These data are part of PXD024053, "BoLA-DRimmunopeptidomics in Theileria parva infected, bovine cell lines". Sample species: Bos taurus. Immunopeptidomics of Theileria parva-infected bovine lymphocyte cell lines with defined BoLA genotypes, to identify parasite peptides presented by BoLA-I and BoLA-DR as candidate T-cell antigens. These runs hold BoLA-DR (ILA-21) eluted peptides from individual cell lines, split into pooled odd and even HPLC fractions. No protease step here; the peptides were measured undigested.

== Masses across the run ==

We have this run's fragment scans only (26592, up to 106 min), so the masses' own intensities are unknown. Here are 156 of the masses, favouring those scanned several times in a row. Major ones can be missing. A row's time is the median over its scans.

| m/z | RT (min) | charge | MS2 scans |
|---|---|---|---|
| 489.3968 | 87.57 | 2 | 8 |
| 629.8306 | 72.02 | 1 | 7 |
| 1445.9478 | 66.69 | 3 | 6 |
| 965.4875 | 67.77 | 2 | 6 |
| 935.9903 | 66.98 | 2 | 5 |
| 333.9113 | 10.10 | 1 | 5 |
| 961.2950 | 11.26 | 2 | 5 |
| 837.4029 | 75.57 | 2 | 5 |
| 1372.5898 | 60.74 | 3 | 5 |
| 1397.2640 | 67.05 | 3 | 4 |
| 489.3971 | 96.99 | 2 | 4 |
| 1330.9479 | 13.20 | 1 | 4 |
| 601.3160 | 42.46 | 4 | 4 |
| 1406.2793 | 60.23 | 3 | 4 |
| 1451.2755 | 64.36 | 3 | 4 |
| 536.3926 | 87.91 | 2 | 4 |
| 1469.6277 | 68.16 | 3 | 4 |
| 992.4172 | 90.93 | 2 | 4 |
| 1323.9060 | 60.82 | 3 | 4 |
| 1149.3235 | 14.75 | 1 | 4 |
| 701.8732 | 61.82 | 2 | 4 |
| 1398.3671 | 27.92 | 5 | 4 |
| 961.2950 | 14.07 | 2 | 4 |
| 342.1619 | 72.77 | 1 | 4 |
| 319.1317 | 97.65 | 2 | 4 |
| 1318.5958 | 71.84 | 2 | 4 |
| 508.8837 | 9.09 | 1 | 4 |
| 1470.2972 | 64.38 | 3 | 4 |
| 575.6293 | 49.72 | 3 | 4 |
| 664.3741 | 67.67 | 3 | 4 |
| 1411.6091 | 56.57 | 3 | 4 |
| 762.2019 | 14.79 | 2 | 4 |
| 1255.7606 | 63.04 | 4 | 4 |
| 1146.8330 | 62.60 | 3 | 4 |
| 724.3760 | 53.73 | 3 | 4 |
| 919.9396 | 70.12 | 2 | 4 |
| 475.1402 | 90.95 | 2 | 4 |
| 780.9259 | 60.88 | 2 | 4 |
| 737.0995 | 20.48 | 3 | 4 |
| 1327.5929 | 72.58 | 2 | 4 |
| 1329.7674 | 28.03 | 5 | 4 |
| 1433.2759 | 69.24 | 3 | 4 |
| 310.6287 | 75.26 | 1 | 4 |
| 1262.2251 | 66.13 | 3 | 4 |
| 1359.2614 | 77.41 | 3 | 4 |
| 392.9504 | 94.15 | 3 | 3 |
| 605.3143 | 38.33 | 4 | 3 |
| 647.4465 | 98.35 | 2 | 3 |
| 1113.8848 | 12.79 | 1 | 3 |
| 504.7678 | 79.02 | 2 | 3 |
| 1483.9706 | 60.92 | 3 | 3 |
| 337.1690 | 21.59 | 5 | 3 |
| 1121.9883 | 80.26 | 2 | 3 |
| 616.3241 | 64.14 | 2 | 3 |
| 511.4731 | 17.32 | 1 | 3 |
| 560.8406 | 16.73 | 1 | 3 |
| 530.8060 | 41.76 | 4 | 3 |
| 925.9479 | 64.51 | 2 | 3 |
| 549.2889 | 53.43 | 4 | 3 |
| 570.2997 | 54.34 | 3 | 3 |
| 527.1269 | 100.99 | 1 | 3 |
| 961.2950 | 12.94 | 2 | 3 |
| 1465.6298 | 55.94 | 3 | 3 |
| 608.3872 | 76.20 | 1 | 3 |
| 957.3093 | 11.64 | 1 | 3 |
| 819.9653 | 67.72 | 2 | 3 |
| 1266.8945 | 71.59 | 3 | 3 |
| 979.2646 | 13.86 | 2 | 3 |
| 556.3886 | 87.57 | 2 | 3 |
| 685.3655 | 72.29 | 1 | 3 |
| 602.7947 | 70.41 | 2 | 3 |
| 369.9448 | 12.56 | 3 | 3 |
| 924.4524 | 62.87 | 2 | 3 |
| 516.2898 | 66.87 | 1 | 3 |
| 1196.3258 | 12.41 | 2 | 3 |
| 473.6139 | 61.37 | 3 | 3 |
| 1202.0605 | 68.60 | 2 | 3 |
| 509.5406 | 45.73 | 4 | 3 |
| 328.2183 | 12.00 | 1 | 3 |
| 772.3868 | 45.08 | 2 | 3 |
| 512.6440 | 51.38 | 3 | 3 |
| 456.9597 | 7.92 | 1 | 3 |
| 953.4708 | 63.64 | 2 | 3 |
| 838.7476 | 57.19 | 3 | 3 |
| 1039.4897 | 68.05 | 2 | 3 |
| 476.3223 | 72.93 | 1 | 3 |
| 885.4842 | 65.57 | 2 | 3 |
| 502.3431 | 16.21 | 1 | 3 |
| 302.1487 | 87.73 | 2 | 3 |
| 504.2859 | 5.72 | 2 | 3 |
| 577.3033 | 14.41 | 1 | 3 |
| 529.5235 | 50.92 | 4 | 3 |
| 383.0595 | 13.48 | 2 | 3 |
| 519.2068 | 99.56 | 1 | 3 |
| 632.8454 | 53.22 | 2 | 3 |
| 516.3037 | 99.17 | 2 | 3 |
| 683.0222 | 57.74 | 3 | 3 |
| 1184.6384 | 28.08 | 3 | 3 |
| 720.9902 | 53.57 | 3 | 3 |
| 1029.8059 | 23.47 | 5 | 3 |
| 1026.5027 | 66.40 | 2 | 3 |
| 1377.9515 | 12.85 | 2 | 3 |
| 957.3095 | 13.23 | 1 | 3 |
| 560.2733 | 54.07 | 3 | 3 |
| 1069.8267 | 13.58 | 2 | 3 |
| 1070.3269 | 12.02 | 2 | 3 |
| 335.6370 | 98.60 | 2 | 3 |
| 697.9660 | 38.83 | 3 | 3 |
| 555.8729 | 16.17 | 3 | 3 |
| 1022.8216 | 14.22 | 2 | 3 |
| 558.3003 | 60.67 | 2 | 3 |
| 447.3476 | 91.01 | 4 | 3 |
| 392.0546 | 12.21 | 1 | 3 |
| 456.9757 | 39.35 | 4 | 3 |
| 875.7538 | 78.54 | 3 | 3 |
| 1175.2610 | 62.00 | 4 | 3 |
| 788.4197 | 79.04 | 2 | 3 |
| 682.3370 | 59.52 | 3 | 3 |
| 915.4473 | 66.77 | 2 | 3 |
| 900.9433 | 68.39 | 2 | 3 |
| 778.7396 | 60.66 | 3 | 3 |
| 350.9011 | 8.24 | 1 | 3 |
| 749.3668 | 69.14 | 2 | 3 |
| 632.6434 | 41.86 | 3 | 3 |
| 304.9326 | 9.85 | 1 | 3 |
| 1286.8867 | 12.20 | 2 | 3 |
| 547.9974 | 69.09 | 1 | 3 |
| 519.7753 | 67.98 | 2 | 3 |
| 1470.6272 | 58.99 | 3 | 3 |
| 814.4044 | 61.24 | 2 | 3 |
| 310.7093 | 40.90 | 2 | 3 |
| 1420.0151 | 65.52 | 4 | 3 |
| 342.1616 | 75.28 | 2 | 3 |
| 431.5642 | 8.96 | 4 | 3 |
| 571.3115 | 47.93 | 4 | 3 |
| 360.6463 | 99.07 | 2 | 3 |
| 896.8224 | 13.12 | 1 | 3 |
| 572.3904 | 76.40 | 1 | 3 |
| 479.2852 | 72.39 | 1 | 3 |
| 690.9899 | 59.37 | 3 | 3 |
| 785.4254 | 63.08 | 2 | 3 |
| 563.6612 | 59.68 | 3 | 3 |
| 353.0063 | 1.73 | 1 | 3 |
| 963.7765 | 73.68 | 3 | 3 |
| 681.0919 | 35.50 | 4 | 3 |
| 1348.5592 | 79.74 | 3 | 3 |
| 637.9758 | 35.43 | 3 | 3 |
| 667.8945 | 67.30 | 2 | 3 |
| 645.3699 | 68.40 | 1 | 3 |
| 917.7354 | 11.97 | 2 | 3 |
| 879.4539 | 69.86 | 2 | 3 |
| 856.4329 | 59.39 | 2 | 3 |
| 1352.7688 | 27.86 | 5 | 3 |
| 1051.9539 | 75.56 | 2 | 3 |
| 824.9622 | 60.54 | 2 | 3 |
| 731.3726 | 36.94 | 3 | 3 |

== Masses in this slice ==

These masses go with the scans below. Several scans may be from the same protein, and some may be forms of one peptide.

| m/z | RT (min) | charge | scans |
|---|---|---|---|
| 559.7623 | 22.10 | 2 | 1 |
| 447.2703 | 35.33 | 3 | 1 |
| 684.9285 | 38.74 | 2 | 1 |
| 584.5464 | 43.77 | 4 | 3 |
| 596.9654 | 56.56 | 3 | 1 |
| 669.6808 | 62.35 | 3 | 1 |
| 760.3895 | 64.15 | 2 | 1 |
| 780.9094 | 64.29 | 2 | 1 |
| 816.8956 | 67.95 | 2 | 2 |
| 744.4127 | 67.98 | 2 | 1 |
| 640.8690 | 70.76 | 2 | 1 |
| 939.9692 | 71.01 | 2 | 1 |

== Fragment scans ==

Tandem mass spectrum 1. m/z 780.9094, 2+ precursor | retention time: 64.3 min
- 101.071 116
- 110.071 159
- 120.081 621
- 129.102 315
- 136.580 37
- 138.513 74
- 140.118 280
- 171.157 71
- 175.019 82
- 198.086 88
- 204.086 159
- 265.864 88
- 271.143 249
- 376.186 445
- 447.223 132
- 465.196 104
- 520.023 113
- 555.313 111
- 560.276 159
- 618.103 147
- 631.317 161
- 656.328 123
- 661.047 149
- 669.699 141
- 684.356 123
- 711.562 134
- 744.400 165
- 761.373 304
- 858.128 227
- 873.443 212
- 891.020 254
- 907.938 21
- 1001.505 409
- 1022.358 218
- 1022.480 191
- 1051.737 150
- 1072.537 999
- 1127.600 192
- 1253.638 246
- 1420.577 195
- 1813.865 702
Labelled peaks:
101.071 Imm-Q
120.081 Imm-F
376.186 b3
447.223 int(DFLA)
560.276 y5
631.317 y6
744.400 y7
873.443 y8
1001.505 y9
1072.537 y10
Candidate sequences:
1. IDFLAQELARQEAG, high

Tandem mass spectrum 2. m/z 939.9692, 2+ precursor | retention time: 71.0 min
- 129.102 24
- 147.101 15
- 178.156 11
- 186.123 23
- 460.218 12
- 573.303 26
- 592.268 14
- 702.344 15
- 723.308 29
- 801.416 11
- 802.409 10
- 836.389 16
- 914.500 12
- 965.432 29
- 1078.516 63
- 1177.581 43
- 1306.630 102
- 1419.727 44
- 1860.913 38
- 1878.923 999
Labelled peaks:
460.218 b4
573.303 b5
592.268 y6
702.344 b6
723.308 y7
801.416 b7
836.389 y8
914.500 b8
965.432 y9
1078.516 y10
1177.581 y11
1306.630 y12
1419.727 y13
1878.923 precursor
Candidate sequences:
1. (-17.03)-QYGKIEVIEIMTDRGSG, high

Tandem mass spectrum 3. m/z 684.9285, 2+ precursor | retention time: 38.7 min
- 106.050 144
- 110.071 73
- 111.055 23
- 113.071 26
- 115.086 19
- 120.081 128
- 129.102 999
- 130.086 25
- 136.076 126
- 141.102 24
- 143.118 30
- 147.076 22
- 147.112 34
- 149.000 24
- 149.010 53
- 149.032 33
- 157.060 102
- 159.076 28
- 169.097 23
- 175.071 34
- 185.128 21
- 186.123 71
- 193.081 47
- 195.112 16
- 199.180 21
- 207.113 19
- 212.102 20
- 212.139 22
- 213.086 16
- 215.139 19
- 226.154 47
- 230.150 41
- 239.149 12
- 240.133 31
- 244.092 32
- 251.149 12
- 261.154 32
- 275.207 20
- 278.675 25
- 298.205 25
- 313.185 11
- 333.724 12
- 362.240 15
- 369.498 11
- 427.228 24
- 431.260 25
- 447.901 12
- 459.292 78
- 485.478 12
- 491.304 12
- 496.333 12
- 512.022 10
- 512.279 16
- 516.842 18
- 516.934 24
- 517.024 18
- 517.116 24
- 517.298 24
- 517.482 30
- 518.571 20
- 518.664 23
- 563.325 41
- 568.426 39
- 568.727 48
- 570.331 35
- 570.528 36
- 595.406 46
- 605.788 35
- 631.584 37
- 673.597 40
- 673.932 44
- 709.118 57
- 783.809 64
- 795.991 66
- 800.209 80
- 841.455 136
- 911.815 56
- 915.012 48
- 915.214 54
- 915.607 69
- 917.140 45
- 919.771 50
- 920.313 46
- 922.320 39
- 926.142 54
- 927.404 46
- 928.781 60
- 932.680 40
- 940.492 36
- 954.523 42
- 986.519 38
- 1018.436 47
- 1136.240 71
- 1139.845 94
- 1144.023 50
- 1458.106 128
Labelled peaks: -
Candidate sequences: none found

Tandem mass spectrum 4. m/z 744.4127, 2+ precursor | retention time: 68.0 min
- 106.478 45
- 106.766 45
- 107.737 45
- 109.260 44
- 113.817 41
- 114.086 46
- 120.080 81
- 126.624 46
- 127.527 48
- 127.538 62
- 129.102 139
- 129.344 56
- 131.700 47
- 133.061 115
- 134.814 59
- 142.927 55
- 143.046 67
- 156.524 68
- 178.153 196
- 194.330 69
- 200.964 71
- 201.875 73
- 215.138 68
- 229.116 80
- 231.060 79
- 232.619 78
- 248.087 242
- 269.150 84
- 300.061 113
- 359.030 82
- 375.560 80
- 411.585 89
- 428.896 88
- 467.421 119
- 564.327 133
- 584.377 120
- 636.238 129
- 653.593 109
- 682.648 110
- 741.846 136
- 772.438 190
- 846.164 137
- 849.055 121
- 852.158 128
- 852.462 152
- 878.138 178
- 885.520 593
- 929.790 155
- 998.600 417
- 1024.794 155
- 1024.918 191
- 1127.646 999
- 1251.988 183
Labelled peaks:
133.061 y1
215.138 int(IT)
229.116 int(ID)
231.060 y2-17
248.087 y2
564.327 b11^2+
584.377 b6
772.438 b8
885.520 b9
998.600 b10
1127.646 b11
Candidate sequences:
1. LAGKITGMLLEIDN, high

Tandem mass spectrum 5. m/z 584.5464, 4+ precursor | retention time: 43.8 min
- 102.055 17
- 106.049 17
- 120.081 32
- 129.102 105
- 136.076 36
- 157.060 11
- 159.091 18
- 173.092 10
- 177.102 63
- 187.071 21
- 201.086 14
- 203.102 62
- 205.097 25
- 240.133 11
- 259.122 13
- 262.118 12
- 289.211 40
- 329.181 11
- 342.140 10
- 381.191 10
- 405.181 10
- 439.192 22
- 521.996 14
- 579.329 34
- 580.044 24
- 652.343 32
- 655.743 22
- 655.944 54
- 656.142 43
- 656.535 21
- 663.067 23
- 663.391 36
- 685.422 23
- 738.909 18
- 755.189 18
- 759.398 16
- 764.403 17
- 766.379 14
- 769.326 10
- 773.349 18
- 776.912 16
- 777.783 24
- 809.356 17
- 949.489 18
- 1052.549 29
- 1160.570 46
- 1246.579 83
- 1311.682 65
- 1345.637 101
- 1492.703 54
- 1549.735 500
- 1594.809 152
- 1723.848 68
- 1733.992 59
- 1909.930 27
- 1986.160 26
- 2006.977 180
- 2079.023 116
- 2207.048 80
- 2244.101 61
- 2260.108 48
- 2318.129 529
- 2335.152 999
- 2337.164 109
Labelled peaks:
102.055 Imm-E
136.076 Imm-Y
159.091 Imm-W
187.071 y2-18
240.133 b2-18
329.181 b3
342.140 y3
405.181 y7^2+
439.192 y4
580.044 precursor-18^4+
652.343 y11^2+
809.356 y7
1160.570 b9
1594.809 y13
1723.848 y14
1909.930 y15
2006.977 y16
2207.048 y18
2260.108 b18
2335.152 precursor
Candidate sequences:
1. KEAPWEYQKRPLPSWPHEG, high

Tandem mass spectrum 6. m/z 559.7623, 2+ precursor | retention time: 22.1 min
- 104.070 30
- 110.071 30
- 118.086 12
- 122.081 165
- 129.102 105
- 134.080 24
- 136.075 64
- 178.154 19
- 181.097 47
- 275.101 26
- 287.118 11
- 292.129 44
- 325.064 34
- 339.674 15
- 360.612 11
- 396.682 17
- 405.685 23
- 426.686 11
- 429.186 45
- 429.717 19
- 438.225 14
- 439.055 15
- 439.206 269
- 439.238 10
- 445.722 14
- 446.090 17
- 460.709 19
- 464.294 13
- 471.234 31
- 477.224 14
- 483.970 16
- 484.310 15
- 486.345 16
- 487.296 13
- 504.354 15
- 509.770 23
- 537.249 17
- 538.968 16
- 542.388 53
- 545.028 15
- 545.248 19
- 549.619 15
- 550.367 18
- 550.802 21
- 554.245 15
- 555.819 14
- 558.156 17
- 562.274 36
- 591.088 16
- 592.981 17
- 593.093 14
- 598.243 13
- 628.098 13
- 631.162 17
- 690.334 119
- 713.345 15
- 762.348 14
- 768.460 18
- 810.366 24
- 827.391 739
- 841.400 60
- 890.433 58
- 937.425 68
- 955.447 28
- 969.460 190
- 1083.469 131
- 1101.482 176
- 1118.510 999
Labelled peaks:
110.071 Imm-H
136.075 Imm-Y
275.101 b2-17
292.129 b2
405.685 y6-17^2+
429.186 b3
545.248 y4-17
562.274 y4
690.334 y5
713.345 b5
810.366 y6-17
827.391 y6
841.400 b6
955.447 y7
969.460 b7
1118.510 precursor
Candidate sequences:
1. YQHQRQQM, high

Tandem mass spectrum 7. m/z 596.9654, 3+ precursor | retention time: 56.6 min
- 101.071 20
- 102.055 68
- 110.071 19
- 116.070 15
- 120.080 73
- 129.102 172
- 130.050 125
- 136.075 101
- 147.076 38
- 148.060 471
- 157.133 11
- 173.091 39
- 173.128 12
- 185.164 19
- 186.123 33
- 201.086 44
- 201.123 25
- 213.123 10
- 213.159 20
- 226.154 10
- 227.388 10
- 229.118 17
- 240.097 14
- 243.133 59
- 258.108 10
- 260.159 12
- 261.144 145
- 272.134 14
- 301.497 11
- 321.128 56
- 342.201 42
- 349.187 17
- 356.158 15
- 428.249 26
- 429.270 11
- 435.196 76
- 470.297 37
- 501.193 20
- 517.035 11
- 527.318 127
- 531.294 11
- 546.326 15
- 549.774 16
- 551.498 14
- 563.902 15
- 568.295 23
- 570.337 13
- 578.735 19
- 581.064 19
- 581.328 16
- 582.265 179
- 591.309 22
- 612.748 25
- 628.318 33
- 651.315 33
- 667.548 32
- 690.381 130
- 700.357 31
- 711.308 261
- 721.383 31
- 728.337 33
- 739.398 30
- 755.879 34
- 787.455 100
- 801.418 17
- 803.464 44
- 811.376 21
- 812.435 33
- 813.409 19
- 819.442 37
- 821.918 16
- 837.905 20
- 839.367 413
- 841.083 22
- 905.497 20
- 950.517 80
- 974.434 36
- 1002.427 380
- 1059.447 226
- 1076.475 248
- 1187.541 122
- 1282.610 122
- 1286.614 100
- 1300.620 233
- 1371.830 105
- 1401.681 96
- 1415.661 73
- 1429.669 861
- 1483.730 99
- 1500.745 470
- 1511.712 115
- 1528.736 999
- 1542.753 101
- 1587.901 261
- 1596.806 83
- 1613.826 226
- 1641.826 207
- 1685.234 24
Labelled peaks:
101.071 Imm-Q
102.055 Imm-E
120.080 Imm-F
130.050 y1-18
136.075 Imm-Y
148.060 y1
185.164 int(VI-28)
186.123 int(GK)
201.123 int(EV-28)
213.159 int(VI)
229.118 int(EV)
240.097 int(EQ-18)
243.133 y2-18
258.108 int(EQ)
261.144 y2
272.134 b2
342.201 y3-18
349.187 int(YGK)
356.158 b5^2+
428.249 int(GKIE)
435.196 b3
470.297 int(KIEV)
582.265 b4
711.308 b5
787.455 y7
811.376 a6
839.367 b6
950.517 y8
974.434 a7
1002.427 b7
1059.447 b8
1187.541 b9
1282.610 b10-18
1300.620 b10
1401.681 a11
1429.669 b11
1500.745 a12
1511.712 b12-17
1528.736 b12
1613.826 a13
1641.826 b13
Candidate sequences:
1. RDYFEQYGKIEVIE, high

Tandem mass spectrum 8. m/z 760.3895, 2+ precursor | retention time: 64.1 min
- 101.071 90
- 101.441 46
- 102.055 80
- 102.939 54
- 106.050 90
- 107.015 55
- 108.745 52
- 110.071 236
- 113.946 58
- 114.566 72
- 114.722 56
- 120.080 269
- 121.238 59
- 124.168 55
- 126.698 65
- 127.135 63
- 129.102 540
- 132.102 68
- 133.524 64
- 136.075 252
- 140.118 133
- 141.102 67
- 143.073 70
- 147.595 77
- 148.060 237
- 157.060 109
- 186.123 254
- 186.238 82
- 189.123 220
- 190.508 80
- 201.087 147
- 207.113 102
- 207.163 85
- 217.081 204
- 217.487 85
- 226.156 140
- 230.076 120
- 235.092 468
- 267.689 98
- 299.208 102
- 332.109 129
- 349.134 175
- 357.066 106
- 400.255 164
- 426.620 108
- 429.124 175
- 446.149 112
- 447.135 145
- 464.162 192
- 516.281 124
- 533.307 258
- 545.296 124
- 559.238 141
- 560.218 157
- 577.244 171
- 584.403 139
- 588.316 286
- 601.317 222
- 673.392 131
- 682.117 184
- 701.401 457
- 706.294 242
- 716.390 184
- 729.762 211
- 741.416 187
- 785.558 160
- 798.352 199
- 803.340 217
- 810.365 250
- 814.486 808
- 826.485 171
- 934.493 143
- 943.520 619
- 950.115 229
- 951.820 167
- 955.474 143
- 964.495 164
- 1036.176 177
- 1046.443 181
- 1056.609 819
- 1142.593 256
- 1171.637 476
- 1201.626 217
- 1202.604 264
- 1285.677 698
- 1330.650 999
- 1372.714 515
Labelled peaks:
102.055 Imm-E
148.060 y1
186.123 b2
217.081 y2-18
230.076 int(DN)
235.092 y2
299.208 b3
332.109 y3-17
349.134 y3
400.255 b4
446.149 y4-18
447.135 y4-17
464.162 y4
559.238 y5-18
560.218 y5-17
577.244 y5
588.316 b6
701.401 b7
706.294 y6
814.486 b8
943.520 b9
1056.609 b10
1171.637 b11
1285.677 b12
1372.714 b13
Candidate sequences:
1. GKITGMLLEIDNSE, high

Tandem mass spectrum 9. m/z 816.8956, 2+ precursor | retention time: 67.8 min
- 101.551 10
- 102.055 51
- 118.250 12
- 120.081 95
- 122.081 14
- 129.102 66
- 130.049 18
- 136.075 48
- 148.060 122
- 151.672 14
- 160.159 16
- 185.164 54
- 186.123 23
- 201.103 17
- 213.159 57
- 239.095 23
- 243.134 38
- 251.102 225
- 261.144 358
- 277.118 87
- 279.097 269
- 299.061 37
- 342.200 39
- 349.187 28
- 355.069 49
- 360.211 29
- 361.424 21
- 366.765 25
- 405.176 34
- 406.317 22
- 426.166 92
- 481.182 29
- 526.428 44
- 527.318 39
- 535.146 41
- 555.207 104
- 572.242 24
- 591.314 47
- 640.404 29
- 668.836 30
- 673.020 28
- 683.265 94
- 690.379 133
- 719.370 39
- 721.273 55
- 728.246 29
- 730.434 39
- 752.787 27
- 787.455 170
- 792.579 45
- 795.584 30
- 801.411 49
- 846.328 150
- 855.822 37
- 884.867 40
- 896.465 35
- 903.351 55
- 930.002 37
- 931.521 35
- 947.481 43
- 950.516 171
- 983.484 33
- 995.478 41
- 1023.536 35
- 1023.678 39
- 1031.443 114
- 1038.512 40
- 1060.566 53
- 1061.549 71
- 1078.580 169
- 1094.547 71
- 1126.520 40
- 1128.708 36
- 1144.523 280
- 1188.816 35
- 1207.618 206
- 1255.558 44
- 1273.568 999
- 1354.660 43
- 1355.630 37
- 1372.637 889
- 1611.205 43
Against scan 7, the neutral mass is about 156.10 Da lighter. Recurring here: scan 7's y1, y2, y7 and y8. Moved by the same mass: that scan's b3 to 279.097 (b2 here), b4 to 426.166 (b3 here), b5 to 555.207 (b4 here), b6 to 683.265 (b5 here), b7 to 846.328 (b6 here).
Labelled peaks:
102.055 Imm-E
120.081 Imm-F
130.049 y1-18
136.075 Imm-Y
148.060 y1
185.164 int(VI-28)
186.123 int(GK)
213.159 int(VI)
243.134 y2-18
251.102 a2
261.144 y2
277.118 int(FE)
279.097 b2
342.200 y3-18
349.187 int(YGK)
360.211 y3
405.176 int(FEQ)
426.166 b3
555.207 b4
668.836 y11-18^2+
683.265 b5
730.434 y6
787.455 y7
846.328 b6
903.351 b7
950.516 y8
1031.443 b8
1060.566 y9-18
1061.549 y9-17
1078.580 y9
1126.520 b9-18
1144.523 b9
1207.618 y10
1255.558 b10-18
1273.568 b10
1372.637 b11
Candidate sequences:
1. DYFEQYGKIEVIE, high

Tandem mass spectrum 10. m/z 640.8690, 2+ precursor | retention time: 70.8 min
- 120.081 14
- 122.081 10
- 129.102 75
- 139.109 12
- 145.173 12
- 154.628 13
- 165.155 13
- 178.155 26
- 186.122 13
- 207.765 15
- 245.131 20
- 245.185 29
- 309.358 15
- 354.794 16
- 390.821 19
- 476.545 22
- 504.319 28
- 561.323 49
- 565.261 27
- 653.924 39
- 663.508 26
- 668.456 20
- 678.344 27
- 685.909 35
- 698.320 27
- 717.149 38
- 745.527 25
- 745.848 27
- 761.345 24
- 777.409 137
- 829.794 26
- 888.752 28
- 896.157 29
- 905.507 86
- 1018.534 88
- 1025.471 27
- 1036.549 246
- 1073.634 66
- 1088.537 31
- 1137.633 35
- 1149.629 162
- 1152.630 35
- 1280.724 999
Labelled peaks:
186.122 b2
245.185 y2
504.319 y4
565.261 b5
678.344 b6
777.409 b7
905.507 b8
1018.534 b9-18
1036.549 b9
1149.629 b10
1152.630 y10
1280.724 precursor
Candidate sequences:
1. KGYTDIVKMLL, high

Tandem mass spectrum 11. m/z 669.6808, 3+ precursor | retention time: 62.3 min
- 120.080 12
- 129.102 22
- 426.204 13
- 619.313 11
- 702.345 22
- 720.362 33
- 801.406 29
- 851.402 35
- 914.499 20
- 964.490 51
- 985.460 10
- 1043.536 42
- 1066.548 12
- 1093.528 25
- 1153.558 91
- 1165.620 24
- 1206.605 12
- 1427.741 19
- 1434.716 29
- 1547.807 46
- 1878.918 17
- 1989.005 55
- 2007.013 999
Against scan 2, this peptide measures about 128.10 Da heavier. Shared peaks include that scan's b6, b7 and b8. Shifted by that mass: scan 2's y6 to 720.362 (y7 here), y7 to 851.402 (y8 here), y8 to 964.490 (y9 here), y9 to 1093.528 (y10 here), y10 to 1206.605 (y11 here).
Labelled peaks:
129.102 y1-18
426.204 y8^2+
619.313 y6
702.345 b6
720.362 y7
801.406 b7
851.402 y8
914.499 b8
964.490 y9
1043.536 b9
1093.528 y10
1206.605 y11
1434.716 y13
1547.807 y14
2007.013 precursor
Candidate sequences:
1. (-17.03)-QYGKIEVIEIMTDRGSGK, high

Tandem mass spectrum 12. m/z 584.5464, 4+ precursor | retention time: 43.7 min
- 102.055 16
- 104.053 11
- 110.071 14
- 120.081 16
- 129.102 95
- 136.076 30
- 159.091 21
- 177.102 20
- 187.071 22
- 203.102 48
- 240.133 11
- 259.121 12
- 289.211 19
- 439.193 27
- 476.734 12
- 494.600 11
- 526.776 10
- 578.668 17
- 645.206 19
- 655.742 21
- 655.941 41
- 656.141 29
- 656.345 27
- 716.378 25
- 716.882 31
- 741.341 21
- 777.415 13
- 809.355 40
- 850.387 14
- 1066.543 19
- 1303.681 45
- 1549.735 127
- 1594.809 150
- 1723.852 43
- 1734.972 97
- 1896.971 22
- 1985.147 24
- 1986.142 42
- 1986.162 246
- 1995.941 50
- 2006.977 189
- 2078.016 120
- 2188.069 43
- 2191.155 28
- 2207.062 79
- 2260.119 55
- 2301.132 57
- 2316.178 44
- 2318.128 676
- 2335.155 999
The same precursor as scan 5 and at about the same time. Shared peaks include that scan's b18, y4, y7, y13, y14, y16 and y18.
Labelled peaks:
102.055 Imm-E
110.071 Imm-H
136.076 Imm-Y
159.091 Imm-W
187.071 y2-18
240.133 b2-18
439.193 y4
716.378 y12^2+
716.882 y12^2+ isotope
809.355 y7
1303.681 y11
1594.809 y13
1723.852 y14
1896.971 b15
2006.977 y16
2078.016 y17
2207.062 y18
2260.119 b18
2335.155 precursor
Candidate sequences:
1. KEAPWEYQKRPLPSWPHEG, high

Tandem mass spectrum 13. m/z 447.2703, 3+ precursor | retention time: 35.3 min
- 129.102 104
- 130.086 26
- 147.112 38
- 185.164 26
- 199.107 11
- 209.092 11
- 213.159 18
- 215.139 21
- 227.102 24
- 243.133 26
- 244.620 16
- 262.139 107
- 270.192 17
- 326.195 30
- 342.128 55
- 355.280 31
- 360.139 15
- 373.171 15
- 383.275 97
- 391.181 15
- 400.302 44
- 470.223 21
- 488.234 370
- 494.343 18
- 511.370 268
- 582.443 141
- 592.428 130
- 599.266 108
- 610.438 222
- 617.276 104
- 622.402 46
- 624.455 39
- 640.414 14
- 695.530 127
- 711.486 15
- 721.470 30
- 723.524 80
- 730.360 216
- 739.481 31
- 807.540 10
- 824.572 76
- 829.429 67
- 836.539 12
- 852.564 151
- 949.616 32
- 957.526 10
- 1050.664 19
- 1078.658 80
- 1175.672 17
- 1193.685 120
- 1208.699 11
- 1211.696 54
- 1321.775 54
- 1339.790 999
Labelled peaks:
129.102 y1-18
130.086 y1-17
147.112 y1
185.164 int(VL-28)
199.107 int(EP-28)
209.092 int(EP-18)
213.159 int(VL)
215.139 int(LE-28)
227.102 int(EP)
243.133 int(LE)
244.620 y4^2+
262.139 y2
270.192 b2
342.128 int(PED)
355.280 a3
373.171 y3-18
383.275 b3
391.181 y3
470.223 y4-18
488.234 y4
494.343 b4-17
511.370 b4
582.443 a5
592.428 b5-18
599.266 y5-18
610.438 b5
617.276 y5
695.530 a6
723.524 b6
730.360 y6
824.572 a7
829.429 y7
852.564 b7
949.616 b8
957.526 y8
1050.664 a9
1078.658 b9
1175.672 b10-18
1193.685 b10
1339.790 precursor
Candidate sequences:
1. RILKVLEPEDK, high

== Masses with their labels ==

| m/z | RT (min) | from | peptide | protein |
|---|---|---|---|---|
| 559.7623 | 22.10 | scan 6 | YQHQRQQM | NPDC1 |
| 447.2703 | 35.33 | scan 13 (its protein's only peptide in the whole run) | RILKVLEPEDK | CD3D (rests on one peptide) |
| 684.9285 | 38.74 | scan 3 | not assigned | - |
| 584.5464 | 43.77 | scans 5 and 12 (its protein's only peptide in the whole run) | KEAPWEYQKRPLPSWPHEG | Multidrug resistance-associated protein 4 (G3MW12) (rests on one peptide) |
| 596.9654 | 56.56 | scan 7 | RDYFEQYGKIEVIE | HNRNPA1 |
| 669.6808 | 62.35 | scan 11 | (-17.03)-QYGKIEVIEIMTDRGSGK | HNRNPA1 |
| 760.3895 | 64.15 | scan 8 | GKITGMLLEIDNSE | PABPC1 |
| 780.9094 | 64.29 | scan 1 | IDFLAQELARQEAG | NPDC1 |
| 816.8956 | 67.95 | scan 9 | DYFEQYGKIEVIE | HNRNPA1 |
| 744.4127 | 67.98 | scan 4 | LAGKITGMLLEIDN | PABPC1 |
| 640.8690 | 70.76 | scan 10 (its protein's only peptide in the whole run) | KGYTDIVKMLL | ANKRA2 (rests on one peptide) |
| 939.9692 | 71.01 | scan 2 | (-17.03)-QYGKIEVIEIMTDRGSG | HNRNPA1 |

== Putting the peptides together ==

- Scans 1 and 6: 2 peptides of Neural proliferation, differentiation and control 1 (NPDC1, A0AAA9TY96). These scans cover residues 99-112 and 255-262 of its 324 residues.
- Scans 2, 7, 9 and 11: 4 peptides of Heterogeneous nuclear ribonucleoprotein A1 (HNRNPA1, P09867). These scans cover residues 122-144 of its 320 residues.
- Scans 4 and 8: 2 peptides of Polyadenylate-binding protein 1 (PABPC1, P61286). These scans cover residues 577-592 of its 636 residues.